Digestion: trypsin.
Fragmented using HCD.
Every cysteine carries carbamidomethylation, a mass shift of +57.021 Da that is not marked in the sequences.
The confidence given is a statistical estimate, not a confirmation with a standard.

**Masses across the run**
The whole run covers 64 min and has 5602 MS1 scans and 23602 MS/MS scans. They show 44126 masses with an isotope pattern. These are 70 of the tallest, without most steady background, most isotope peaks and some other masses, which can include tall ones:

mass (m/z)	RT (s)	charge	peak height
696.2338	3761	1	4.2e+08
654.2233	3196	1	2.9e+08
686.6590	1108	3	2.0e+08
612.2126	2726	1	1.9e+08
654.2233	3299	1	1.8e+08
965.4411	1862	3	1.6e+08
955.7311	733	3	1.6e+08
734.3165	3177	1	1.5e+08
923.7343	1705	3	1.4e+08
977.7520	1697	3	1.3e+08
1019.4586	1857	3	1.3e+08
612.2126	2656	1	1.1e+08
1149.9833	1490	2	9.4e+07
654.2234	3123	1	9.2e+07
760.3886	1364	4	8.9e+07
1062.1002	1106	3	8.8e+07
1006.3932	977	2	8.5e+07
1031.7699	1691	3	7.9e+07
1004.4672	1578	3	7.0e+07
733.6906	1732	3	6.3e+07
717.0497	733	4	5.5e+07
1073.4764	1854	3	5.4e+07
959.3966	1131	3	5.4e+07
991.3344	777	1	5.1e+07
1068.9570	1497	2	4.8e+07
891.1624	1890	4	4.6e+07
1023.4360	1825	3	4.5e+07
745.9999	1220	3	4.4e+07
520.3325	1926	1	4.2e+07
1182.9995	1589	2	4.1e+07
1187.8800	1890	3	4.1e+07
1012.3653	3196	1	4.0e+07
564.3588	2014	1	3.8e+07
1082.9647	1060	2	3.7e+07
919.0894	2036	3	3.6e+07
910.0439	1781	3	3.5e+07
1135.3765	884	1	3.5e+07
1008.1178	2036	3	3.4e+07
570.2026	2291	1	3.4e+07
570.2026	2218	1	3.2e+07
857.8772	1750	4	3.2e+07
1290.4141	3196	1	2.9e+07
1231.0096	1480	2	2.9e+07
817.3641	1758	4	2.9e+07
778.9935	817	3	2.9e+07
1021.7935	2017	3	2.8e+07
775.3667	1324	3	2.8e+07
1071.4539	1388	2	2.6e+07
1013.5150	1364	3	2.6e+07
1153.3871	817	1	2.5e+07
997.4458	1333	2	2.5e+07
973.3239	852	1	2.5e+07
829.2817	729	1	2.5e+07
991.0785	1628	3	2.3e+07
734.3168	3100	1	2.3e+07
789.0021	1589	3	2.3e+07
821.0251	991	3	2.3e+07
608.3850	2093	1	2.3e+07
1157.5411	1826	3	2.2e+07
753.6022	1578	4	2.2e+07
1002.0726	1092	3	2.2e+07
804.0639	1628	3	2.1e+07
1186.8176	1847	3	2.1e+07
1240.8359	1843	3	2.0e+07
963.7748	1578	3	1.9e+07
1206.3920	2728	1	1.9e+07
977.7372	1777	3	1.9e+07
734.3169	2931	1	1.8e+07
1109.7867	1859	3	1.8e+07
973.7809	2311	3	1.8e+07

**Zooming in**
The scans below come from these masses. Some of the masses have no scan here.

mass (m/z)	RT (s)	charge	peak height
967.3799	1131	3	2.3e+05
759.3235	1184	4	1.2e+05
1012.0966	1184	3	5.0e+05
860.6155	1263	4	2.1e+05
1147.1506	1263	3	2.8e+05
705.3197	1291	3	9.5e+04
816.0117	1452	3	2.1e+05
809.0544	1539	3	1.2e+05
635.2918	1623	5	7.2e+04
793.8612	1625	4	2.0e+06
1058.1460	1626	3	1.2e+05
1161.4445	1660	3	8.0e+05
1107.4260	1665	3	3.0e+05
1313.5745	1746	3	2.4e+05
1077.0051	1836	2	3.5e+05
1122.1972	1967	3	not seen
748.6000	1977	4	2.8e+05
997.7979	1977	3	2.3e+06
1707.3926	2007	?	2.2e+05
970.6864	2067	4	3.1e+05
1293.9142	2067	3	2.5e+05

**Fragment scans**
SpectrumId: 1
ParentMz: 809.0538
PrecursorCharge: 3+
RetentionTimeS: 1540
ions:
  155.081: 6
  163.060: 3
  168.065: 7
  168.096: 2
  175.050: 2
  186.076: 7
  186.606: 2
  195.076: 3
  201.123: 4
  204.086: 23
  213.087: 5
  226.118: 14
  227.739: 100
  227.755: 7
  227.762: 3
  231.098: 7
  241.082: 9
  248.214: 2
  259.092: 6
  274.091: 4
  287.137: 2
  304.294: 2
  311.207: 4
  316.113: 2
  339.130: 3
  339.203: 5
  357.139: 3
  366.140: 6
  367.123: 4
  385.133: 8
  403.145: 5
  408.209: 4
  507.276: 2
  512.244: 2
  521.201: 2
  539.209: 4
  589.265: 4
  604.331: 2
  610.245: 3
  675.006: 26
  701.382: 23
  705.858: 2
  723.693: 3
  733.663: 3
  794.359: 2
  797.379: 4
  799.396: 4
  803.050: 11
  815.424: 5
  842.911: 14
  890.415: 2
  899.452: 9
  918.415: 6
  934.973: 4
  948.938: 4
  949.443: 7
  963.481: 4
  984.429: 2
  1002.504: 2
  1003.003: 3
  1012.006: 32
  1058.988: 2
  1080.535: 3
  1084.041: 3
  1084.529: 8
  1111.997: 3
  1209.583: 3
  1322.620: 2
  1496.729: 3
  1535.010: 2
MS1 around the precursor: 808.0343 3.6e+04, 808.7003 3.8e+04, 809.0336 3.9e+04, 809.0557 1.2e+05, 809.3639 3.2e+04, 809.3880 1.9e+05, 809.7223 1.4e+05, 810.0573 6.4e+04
First choice: EEGSPGALSTSTVEGAHNPPVSSSK
Confidence: 0.99
Annotated peaks: 226.118: int PGA | 231.098: a2 | 241.082: b2-H2O | 259.092: b2 | 316.113: b3 | 339.203: int PGAL | 385.133: b4-H2O | 403.145: b4 | 408.209: y4 | 507.276: y5 | 539.209: b6-H2O | 604.331: y6 | 610.245: b7-H2O | 701.382: y7 | 799.396: y16 2+ | 803.050: parent-H2O 3+ | 815.424: y8 | 842.911: y17 2+ | 899.452: y18 2+ | 934.973: y19 2+ | 963.481: y20 2+ | 1003.003: y21-H2O 2+ | 1012.006: y21 2+ | 1080.535: y11 | 1084.041: y23 2+ | 1209.583: y12 | 1496.729: y15

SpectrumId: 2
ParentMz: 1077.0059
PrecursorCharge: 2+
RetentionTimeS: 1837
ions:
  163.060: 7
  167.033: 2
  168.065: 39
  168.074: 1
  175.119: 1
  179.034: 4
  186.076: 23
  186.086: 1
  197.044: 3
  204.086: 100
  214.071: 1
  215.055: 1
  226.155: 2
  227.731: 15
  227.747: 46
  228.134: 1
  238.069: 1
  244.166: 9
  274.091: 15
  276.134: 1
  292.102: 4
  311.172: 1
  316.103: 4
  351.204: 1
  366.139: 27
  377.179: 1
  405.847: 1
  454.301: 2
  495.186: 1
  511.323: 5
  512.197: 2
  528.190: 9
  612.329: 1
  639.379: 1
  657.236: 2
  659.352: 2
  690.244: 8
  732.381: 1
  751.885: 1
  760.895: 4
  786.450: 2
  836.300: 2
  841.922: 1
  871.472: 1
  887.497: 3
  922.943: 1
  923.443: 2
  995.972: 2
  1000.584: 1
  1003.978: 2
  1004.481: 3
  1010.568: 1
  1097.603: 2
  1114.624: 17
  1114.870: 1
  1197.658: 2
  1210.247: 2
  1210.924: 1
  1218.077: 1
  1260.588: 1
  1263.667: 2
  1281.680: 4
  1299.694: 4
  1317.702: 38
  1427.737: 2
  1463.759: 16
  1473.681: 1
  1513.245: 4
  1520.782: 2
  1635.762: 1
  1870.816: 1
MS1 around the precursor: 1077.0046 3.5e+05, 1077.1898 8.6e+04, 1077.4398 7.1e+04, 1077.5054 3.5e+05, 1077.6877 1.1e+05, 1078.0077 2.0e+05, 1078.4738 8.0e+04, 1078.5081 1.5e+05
First choice: NLTFQGPLPK plus an N-glycan near 1038 Da; its composition is open
Confidence: 0.90
Annotated peaks: 168.065: HexNAc-2H2O oxonium | 186.076: HexNAc-H2O oxonium | 186.086: int QG | 204.086: HexNAc oxonium | 226.155: y2-H2O | 228.134: b2 | 244.166: y2 | 276.134: int FQ | 311.172: b3-H2O | 366.139: HexHexNAc oxonium | 377.179: int TFQ | 454.301: y4 | 511.323: y5 | 512.197: HexHexNAcFuc oxonium | 528.190: Hex2HexNAc oxonium | 639.379: y6 | 659.352: Y1 2+ | 732.381: Y1+Fuc 2+ | 760.895: Y2 2+ | 786.450: y7 | 841.922: Y3 2+ | 871.472: b8 | 887.497: y8 | 922.943: Y4 2+ | 923.443: Y4 2+ isotope | 1000.584: y9 | 1003.978: Y5 2+ | 1004.481: Y5 2+ isotope | 1114.624: Y0 | 1317.702: Y1 | 1463.759: Y1+Fuc | 1520.782: Y2

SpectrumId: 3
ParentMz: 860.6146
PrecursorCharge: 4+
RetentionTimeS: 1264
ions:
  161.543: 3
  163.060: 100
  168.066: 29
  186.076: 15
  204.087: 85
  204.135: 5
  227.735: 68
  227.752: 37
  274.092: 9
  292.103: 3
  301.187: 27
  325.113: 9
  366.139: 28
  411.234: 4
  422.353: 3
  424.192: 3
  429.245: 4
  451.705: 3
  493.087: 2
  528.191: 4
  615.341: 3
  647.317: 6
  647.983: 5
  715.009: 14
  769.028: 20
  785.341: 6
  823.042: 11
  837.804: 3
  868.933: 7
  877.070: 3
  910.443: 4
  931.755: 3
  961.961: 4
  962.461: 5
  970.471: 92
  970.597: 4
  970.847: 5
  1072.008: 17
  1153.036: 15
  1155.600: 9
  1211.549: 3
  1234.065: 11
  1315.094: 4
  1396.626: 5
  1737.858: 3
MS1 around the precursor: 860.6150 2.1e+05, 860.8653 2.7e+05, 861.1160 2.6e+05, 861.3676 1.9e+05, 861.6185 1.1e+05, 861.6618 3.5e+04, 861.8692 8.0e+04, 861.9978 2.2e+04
First choice: TANHSAPSLENSVQPGK, glycosylated (about 1703 Da of glycan, composition uncertain)
Confidence: 0.90
Annotated peaks: 168.066: HexNAc-2H2O oxonium | 186.076: HexNAc-H2O oxonium | 204.087: HexNAc oxonium | 204.135: y2 | 301.187: y3 | 366.139: HexHexNAc oxonium | 411.234: y4-H2O | 424.192: b4 | 429.245: y4 | 528.191: Hex2HexNAc oxonium | 615.341: y6 | 647.317: Y1 3+ | 715.009: Y2 3+ | 769.028: Y3 3+ | 823.042: Y4 3+ | 868.933: Y0 2+ | 877.070: Y5 3+ | 970.471: Y1 2+ | 1072.008: Y2 2+ | 1153.036: Y3 2+ | 1155.600: y11 | 1234.065: Y4 2+ | 1315.094: Y5 2+

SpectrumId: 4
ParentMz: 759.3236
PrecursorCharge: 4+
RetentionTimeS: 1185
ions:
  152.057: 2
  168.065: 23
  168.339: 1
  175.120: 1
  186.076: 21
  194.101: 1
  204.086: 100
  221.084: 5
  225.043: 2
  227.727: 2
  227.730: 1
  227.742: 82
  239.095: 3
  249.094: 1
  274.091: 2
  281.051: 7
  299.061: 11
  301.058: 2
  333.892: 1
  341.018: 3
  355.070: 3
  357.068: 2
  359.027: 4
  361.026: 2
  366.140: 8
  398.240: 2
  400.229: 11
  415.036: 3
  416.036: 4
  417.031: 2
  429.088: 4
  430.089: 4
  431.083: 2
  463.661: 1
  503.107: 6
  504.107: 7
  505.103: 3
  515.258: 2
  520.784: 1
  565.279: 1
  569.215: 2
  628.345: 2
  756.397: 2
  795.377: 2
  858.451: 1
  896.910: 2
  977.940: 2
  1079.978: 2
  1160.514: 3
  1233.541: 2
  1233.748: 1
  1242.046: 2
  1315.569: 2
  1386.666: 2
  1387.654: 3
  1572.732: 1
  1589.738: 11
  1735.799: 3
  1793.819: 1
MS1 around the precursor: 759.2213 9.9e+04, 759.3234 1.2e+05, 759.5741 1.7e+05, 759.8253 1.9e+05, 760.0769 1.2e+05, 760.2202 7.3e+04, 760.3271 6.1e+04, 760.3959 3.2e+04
First choice: EQSN(HexNAc5Hex3Fuc1)ATQLDGPAR
Confidence: 0.90
Annotated peaks: 168.065: HexNAc-2H2O oxonium | 175.120: y1 | 186.076: HexNAc-H2O oxonium | 204.086: HexNAc oxonium | 366.140: HexHexNAc oxonium | 400.229: y4 | 515.258: y5 | 565.279: y11 2+ | 628.345: y6 | 756.397: y7 | 795.377: Y1 2+ | 896.910: Y2 2+ | 977.940: Y3 2+ | 1386.666: Y0 | 1589.738: Y1 | 1735.799: Y1+Fuc

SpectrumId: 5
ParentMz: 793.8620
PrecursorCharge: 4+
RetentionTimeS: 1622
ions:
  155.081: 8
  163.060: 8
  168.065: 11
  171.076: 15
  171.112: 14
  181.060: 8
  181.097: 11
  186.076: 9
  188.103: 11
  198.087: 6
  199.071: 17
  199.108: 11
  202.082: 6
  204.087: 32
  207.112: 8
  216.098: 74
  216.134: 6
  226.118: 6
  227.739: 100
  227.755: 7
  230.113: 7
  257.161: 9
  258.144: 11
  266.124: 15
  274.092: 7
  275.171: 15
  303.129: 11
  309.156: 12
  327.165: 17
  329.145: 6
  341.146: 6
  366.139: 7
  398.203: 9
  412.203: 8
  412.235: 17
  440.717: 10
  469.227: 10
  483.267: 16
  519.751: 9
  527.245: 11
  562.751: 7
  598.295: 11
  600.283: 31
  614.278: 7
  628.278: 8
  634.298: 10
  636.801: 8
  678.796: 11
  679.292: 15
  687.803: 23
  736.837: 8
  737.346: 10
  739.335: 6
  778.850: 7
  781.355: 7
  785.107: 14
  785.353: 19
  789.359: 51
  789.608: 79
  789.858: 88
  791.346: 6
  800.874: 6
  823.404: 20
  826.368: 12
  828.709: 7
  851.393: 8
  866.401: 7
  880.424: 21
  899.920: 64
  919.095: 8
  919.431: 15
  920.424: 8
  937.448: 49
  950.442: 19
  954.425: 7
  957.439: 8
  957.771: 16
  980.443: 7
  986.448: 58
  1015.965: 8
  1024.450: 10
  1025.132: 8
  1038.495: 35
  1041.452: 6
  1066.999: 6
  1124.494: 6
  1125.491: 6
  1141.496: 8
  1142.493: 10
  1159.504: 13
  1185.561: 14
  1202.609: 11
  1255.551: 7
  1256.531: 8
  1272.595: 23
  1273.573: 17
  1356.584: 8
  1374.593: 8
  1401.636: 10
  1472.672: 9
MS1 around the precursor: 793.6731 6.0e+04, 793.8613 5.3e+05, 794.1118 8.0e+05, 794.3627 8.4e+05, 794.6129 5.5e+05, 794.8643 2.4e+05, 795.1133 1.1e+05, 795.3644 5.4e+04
First choice: TNSDSALHQSTMTPTQAESFTGGPQDAHQK
Confidence: 0.99
Annotated peaks: 155.081: int GP | 171.112: int TP-CO | 181.097: int TP-H2O | 188.103: a2 | 198.087: b2-H2O | 199.071: b2-NH3 | 199.108: int TP | 202.082: int NS | 216.098: b2 | 226.118: int PQ | 230.113: int TQ | 257.161: y2-H2O | 258.144: y2-NH3 | 266.124: int HQ | 275.171: y2 | 303.129: b3 | 309.156: int PTQ-H2O | 327.165: int PTQ | 329.145: int QAE | 341.146: int PQD | 398.203: int PTQA | 412.203: y7 2+ | 440.717: y8 2+ | 469.227: y9 2+ | 483.267: y4 | 519.751: y10 2+ | 527.245: int PTQAE | 562.751: b11-H2O 2+ | 598.295: y5 | 600.283: y17 3+ | 614.278: int PTQAES | 636.801: y12 2+ | 678.796: b13-H2O 2+ | 679.292: b13-NH3 2+ | 687.803: b13 2+ | 736.837: y14 2+ | 737.346: y14 2+ isotope | 789.359: parent-H2O 4+ | 789.608: parent-NH3 4+ | 789.858: parent-NH3 4+ isotope | 800.874: y15 2+ | 823.404: y7 | 826.368: b8 | 828.709: y23 3+ | 851.393: y16 2+ | 866.401: y24 3+ | 880.424: y8 | 899.920: y17 2+ | 919.095: y26 3+ | 919.431: y9-H2O | 920.424: y9-NH3 | 937.448: y9 | 950.442: y18 2+ | 954.425: b9 | 957.439: y27 3+ | 957.771: y27 3+ isotope | 986.448: y28 3+ | 1015.965: y19 2+ | 1038.495: y10 | 1041.452: b10 | 1124.494: b11-H2O | 1125.491: b11-H2O isotope | 1185.561: y11 | 1272.595: y12 | 1356.584: b13-H2O | 1374.593: b13 | 1401.636: y13 | 1472.672: y14

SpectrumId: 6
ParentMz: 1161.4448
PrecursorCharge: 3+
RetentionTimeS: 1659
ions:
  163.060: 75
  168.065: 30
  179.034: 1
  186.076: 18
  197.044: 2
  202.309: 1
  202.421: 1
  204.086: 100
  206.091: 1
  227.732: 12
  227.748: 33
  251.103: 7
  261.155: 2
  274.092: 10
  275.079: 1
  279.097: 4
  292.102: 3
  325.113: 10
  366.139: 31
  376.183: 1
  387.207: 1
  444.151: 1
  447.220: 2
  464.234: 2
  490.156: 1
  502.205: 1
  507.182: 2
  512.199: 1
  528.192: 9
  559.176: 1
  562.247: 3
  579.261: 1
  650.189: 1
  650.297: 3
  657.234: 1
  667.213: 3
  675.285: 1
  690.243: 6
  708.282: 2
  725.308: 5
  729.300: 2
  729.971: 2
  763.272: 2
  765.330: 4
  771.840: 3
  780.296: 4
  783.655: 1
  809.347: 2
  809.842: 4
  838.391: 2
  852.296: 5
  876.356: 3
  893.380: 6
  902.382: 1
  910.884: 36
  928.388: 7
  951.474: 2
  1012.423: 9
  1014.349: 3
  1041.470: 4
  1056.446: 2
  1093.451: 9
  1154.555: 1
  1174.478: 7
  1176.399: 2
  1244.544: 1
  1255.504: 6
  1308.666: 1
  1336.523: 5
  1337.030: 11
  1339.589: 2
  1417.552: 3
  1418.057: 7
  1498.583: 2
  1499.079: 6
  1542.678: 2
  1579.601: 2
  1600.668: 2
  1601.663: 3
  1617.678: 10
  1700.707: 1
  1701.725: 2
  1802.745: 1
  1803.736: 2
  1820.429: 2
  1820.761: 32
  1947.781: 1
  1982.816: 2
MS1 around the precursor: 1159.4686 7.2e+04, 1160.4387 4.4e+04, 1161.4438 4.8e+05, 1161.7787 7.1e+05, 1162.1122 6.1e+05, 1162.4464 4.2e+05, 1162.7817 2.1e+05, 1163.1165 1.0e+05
First choice: DYGGNCLIYDADNK carrying about 1865 Da of N-glycan of unsettled composition
Confidence: 0.90
Annotated peaks: 168.065: HexNAc-2H2O oxonium | 186.076: HexNAc-H2O oxonium | 204.086: HexNAc oxonium | 251.103: a2 | 261.155: y2 | 275.079: int NC | 279.097: b2 | 366.139: HexHexNAc oxonium | 376.183: y3 | 387.207: int CLI | 447.220: y4 | 490.156: b5-NH3 | 507.182: b5 | 528.192: Hex2HexNAc oxonium | 562.247: y5 | 650.189: b6-NH3 | 667.213: b6 | 675.285: Y2 3+ | 708.282: y6-NH3 | 725.308: y6 | 729.300: Y3 3+ | 763.272: b7-NH3 | 780.296: b7 | 809.347: Y0 2+ | 809.842: Y0 2+ isotope | 838.391: y7 | 876.356: b8-NH3 | 893.380: b8 | 910.884: Y1 2+ | 951.474: y8 | 1012.423: Y2 2+ | 1056.446: b9 | 1093.451: Y3 2+ | 1174.478: Y4 2+ | 1255.504: Y5 2+ | 1339.589: y12 | 1617.678: Y0 | 1820.761: Y1

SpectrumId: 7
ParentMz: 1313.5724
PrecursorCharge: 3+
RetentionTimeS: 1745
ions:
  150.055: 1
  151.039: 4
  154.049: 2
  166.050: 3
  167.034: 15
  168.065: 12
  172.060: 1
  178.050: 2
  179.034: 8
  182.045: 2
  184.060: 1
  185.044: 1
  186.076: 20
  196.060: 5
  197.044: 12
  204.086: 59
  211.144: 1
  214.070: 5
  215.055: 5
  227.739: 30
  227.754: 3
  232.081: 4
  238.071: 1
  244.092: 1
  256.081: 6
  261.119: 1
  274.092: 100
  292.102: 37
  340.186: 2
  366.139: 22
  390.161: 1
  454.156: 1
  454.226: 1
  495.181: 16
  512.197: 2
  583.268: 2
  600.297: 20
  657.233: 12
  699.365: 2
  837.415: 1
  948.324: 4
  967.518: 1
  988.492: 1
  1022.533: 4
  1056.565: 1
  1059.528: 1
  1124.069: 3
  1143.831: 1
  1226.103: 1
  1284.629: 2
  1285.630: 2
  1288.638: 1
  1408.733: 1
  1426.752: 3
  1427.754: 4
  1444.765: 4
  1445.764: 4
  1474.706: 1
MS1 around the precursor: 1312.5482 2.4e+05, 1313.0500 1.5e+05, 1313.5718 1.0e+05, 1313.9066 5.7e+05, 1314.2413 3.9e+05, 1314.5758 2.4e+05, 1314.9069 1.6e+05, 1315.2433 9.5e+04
First choice: no peptide assigned

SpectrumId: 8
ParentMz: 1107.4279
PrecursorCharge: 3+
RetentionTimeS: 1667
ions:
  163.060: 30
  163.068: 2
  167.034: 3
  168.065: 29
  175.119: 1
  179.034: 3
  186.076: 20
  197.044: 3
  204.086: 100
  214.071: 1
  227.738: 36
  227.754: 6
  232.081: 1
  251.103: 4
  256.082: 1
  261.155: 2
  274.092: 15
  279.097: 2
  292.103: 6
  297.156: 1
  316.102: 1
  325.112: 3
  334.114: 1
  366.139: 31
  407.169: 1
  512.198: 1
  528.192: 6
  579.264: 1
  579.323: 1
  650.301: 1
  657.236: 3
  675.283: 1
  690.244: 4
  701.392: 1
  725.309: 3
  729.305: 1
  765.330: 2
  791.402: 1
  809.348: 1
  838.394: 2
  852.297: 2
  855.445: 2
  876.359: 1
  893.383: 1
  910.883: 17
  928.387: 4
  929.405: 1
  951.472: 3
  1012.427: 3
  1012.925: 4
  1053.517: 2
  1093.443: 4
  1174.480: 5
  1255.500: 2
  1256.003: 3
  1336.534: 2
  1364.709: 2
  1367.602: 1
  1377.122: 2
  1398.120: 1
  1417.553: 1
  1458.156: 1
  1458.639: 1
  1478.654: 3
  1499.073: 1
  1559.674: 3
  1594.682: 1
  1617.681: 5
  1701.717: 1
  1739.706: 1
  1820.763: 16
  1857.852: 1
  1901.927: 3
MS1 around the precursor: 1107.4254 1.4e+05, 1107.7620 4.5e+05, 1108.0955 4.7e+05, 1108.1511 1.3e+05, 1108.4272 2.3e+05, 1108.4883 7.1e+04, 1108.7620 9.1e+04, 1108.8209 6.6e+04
First choice: DYGGNCLIYDADNK carrying about 1703 Da of N-glycan of unsettled composition
Confidence: 0.90
Annotated peaks: 168.065: HexNAc-2H2O oxonium | 186.076: HexNAc-H2O oxonium | 204.086: HexNAc oxonium | 251.103: a2 | 261.155: y2 | 279.097: b2 | 366.139: HexHexNAc oxonium | 528.192: Hex2HexNAc oxonium | 675.283: Y2 3+ | 725.309: y6 | 729.305: Y3 3+ | 809.348: Y0 2+ | 838.394: y7 | 876.359: b8-NH3 | 893.383: b8 | 910.883: Y1 2+ | 951.472: y8 | 1012.427: Y2 2+ | 1012.925: Y2 2+ isotope | 1093.443: Y3 2+ | 1174.480: Y4 2+ | 1255.500: Y5 2+ | 1256.003: Y5 2+ isotope | 1617.681: Y0 | 1820.763: Y1

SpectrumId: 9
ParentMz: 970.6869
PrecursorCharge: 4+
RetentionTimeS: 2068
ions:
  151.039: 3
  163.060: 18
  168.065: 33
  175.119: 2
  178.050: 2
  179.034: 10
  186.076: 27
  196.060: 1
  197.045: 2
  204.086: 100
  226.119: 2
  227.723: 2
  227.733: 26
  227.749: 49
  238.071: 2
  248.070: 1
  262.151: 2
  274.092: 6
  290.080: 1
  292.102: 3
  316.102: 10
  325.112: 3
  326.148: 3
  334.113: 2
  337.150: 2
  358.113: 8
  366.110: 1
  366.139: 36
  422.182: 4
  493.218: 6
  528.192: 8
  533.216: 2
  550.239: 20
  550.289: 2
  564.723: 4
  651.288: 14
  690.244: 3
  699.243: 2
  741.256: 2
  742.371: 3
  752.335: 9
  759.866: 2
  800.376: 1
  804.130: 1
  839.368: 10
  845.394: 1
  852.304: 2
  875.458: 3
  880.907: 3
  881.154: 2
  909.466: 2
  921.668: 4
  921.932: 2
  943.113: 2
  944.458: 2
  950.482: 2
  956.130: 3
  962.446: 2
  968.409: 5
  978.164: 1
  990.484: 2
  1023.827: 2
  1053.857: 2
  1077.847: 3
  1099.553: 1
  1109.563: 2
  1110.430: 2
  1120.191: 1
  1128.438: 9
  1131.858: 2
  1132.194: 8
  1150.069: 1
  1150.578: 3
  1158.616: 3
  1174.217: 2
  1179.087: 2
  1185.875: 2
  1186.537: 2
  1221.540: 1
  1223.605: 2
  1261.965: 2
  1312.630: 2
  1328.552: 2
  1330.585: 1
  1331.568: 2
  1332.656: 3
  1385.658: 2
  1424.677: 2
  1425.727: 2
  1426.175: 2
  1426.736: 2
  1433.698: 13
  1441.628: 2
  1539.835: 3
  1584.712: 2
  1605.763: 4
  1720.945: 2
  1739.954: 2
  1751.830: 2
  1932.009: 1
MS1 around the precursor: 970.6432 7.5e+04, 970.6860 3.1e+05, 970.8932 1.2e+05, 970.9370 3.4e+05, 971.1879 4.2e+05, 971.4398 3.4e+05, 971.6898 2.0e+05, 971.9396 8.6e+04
First choice: WLNRPQNISILTVCESTTGACSR with an N-glycan of about 1216 Da, composition not settled
Confidence: 0.90
Annotated peaks: 168.065: HexNAc-2H2O oxonium | 175.119: y1 | 186.076: HexNAc-H2O oxonium | 204.086: HexNAc oxonium | 226.119: int PQ | 248.070: int CS | 262.151: y2 | 290.080: int CE | 326.148: y6 2+ | 366.139: HexHexNAc oxonium | 422.182: y3 | 493.218: y4 | 528.192: Hex2HexNAc oxonium | 533.216: y5-NH3 | 550.239: y5 | 564.723: y10 2+ | 651.288: y6 | 752.335: y7 | 839.368: y8 | 909.466: b7 | 956.130: Y1 3+ | 968.409: y9 | 1023.827: Y2 3+ | 1077.847: Y3 3+ | 1110.430: y10-H2O | 1128.438: y10 | 1131.858: Y4 3+ | 1132.194: Y4 3+ isotope | 1185.875: Y5 3+ | 1328.552: y12 | 1433.698: Y1 2+ | 1441.628: y13

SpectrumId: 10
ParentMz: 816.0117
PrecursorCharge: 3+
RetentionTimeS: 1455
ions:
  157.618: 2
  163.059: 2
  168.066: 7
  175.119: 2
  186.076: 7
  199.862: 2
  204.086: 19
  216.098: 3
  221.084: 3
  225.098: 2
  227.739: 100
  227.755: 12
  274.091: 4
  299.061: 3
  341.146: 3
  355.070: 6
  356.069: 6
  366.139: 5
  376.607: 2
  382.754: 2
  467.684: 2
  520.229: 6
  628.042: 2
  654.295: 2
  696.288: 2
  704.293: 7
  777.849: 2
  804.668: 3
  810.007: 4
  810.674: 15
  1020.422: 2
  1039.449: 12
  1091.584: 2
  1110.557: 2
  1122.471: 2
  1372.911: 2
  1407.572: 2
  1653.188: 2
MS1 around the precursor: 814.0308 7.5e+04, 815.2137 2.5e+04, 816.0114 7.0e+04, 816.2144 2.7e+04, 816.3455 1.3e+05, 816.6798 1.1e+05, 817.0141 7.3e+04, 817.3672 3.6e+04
First choice: HSGFSTSDNSTANTPQDYSGNMK
Confidence: 0.60
Annotated peaks: 225.098: b2 | 520.229: y9 2+ | 704.293: b7 | 810.007: parent-H2O 3+ | 1039.449: y9 | 1407.572: b14

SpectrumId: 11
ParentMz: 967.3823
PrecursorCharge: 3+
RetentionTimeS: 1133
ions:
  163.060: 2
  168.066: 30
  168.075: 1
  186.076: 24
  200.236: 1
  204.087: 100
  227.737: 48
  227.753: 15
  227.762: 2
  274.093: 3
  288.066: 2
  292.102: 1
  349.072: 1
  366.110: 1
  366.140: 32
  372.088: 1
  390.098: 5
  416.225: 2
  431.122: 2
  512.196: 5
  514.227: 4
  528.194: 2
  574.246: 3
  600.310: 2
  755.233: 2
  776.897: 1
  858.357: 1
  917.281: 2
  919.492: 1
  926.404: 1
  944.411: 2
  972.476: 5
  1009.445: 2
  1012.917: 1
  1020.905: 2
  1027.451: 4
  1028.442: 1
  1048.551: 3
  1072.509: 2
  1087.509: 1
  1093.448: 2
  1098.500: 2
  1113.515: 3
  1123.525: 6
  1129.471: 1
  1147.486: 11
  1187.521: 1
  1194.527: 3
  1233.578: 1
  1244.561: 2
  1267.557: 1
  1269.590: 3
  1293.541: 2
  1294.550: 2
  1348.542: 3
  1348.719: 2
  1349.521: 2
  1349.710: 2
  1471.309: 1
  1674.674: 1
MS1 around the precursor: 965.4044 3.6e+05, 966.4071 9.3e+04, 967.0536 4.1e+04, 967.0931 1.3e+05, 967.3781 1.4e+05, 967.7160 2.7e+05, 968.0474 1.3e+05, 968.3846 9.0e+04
First choice: unassigned

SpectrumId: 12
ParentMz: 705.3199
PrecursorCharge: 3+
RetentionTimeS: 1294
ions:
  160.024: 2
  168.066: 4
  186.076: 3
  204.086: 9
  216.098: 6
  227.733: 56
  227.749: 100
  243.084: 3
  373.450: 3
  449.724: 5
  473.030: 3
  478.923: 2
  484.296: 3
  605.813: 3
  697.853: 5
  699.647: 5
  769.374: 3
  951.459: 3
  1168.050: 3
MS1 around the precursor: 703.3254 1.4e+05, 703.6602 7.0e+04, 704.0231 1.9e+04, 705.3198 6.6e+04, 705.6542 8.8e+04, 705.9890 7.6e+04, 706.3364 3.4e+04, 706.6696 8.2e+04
First choice: SQENTCPSPASSVASHETPK
Confidence: 0.60
Annotated peaks: 216.098: b2 | 605.813: y12 2+ | 697.853: y14 2+ | 699.647: parent-NH3 3+ | 769.374: y7

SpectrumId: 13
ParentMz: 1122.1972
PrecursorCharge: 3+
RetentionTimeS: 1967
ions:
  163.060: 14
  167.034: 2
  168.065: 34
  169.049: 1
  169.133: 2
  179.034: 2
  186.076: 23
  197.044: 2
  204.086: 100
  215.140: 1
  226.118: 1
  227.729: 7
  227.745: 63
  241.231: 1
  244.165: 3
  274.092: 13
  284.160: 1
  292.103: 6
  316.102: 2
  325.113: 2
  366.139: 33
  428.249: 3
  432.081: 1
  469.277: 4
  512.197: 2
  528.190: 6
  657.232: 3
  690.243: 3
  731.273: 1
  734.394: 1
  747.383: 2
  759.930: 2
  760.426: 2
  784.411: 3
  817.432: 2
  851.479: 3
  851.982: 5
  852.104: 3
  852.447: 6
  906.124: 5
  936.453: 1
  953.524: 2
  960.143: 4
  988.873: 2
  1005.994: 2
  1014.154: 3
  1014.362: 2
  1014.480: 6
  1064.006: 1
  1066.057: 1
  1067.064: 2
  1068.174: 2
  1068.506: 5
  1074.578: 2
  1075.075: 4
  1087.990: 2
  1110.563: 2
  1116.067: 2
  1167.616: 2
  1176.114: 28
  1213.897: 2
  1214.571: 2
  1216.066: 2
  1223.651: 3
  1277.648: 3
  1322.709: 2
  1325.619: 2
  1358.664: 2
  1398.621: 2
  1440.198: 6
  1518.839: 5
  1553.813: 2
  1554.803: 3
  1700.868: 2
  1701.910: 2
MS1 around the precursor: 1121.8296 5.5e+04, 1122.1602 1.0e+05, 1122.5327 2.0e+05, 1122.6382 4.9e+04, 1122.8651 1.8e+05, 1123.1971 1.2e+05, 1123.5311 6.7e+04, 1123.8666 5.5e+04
First choice: VTNLSDPVVLTFQHQPQPK with an N-glycan of about 1216 Da, composition not settled
Confidence: 0.90
Annotated peaks: 168.065: HexNAc-2H2O oxonium | 186.076: HexNAc-H2O oxonium | 204.086: HexNAc oxonium | 215.140: int LT | 226.118: int QP | 244.165: y2 | 366.139: HexHexNAc oxonium | 428.249: b4 | 469.277: y4 | 528.190: Hex2HexNAc oxonium | 734.394: y6 | 759.930: y13 2+ | 760.426: y13 2+ isotope | 784.411: Y1 3+ | 817.432: y14 2+ | 852.104: Y2 3+ | 852.447: y15-NH3 2+ | 906.124: Y3 3+ | 960.143: Y4 3+ | 1014.154: Y5 3+ | 1014.480: Y5 3+ isotope | 1074.578: Y0 2+ | 1075.075: Y0 2+ isotope | 1110.563: y9 | 1176.114: Y1 2+ | 1223.651: y10 | 1277.648: Y2 2+ | 1322.709: y11 | 1358.664: Y3 2+ | 1518.839: y13

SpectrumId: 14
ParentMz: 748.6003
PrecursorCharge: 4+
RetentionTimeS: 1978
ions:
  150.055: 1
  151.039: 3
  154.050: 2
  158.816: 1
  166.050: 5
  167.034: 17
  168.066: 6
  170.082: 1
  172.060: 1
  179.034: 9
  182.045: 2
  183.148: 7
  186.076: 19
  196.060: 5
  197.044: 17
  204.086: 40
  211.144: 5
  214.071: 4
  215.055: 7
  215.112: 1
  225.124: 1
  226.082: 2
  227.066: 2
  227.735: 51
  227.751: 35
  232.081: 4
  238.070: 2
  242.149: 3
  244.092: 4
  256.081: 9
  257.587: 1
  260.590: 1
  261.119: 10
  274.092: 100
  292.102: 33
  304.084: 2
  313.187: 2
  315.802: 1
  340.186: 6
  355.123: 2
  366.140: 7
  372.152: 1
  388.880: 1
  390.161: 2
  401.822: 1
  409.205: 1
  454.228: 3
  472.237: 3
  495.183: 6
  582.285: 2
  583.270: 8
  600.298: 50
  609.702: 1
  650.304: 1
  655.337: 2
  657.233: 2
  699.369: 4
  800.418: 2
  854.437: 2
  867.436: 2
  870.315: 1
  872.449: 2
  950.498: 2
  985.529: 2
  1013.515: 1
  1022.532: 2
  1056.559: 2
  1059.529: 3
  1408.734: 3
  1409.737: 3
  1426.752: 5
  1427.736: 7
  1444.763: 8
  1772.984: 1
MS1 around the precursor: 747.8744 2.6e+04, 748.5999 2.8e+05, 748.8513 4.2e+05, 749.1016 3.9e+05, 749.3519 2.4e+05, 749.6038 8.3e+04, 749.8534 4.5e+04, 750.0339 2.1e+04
First choice: IQASVATNSIASTTVPLENQ with O-linked sugar of composition HexNAc1Hex1NeuAc2 (+947.323 Da) (unlocalised)
Confidence: 0.90
Annotated peaks: 168.066: HexNAc-2H2O oxonium | 183.148: int PL-CO | 186.076: HexNAc-H2O oxonium | 204.086: HexNAc oxonium | 211.144: int PL | 225.124: b2-NH3 | 242.149: b2 | 244.092: y2-NH3 | 261.119: y2 | 274.092: NeuAc-H2O oxonium | 292.102: NeuAc oxonium | 313.187: b3 | 340.186: int PLE | 366.140: HexHexNAc oxonium | 372.152: y3-H2O | 390.161: y3 | 454.228: int PLEN | 582.285: y5-H2O | 583.270: y5-NH3 | 600.298: y5 | 657.233: HexHexNAcNeuAc oxonium | 699.369: y6 | 800.418: y7 | 854.437: b9-H2O | 872.449: b9 | 985.529: b10 | 1022.532: Y0 2+ | 1056.559: b11 | 1059.529: y10 | 1426.752: b15-H2O | 1427.736: b15-NH3 | 1444.763: b15

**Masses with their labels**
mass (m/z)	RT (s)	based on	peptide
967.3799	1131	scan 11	unlabelled
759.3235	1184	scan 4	EQSN(HexNAc5Hex3Fuc1)ATQLDGPAR
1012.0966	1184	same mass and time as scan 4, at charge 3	EQSN(HexNAc5Hex3Fuc1)ATQLDGPAR
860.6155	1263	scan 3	TANHSAPSLENSVQPGK with an N-glycan of about 1703 Da, composition not settled
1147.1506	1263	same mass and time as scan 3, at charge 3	TANHSAPSLENSVQPGK plus an N-glycan near 1703 Da; its composition is open
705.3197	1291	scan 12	SQENTCPSPASSVASHETPK (uncertain)
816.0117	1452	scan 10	HSGFSTSDNSTANTPQDYSGNMK (uncertain)
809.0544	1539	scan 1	EEGSPGALSTSTVEGAHNPPVSSSK
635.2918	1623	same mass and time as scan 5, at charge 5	TNSDSALHQSTMTPTQAESFTGGPQDAHQK
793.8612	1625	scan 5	TNSDSALHQSTMTPTQAESFTGGPQDAHQK
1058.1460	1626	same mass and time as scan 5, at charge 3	TNSDSALHQSTMTPTQAESFTGGPQDAHQK
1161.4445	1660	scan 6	DYGGNCLIYDADNK, glycosylated (about 1865 Da of glycan, composition uncertain)
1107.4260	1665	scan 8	DYGGNCLIYDADNK, glycosylated (about 1703 Da of glycan, composition uncertain)
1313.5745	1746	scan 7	unlabelled
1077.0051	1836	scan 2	NLTFQGPLPK with an N-glycan of about 1038 Da, composition not settled
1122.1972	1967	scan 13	VTNLSDPVVLTFQHQPQPK with an N-glycan of about 1216 Da, composition not settled
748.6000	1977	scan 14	IQASVATNSIASTTVPLENQ with O-linked sugar of composition HexNAc1Hex1NeuAc2 (+947.323 Da); the site is not settled
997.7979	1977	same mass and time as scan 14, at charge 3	IQASVATNSIASTTVPLENQ and O-linked sugar of composition HexNAc1Hex1NeuAc2 (+947.323 Da), position not fixed by the fragments
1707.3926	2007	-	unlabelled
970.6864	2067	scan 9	WLNRPQNISILTVCESTTGACSR plus an N-glycan near 1216 Da; its composition is open
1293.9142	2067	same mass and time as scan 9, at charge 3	WLNRPQNISILTVCESTTGACSR plus an N-glycan near 1216 Da; its composition is open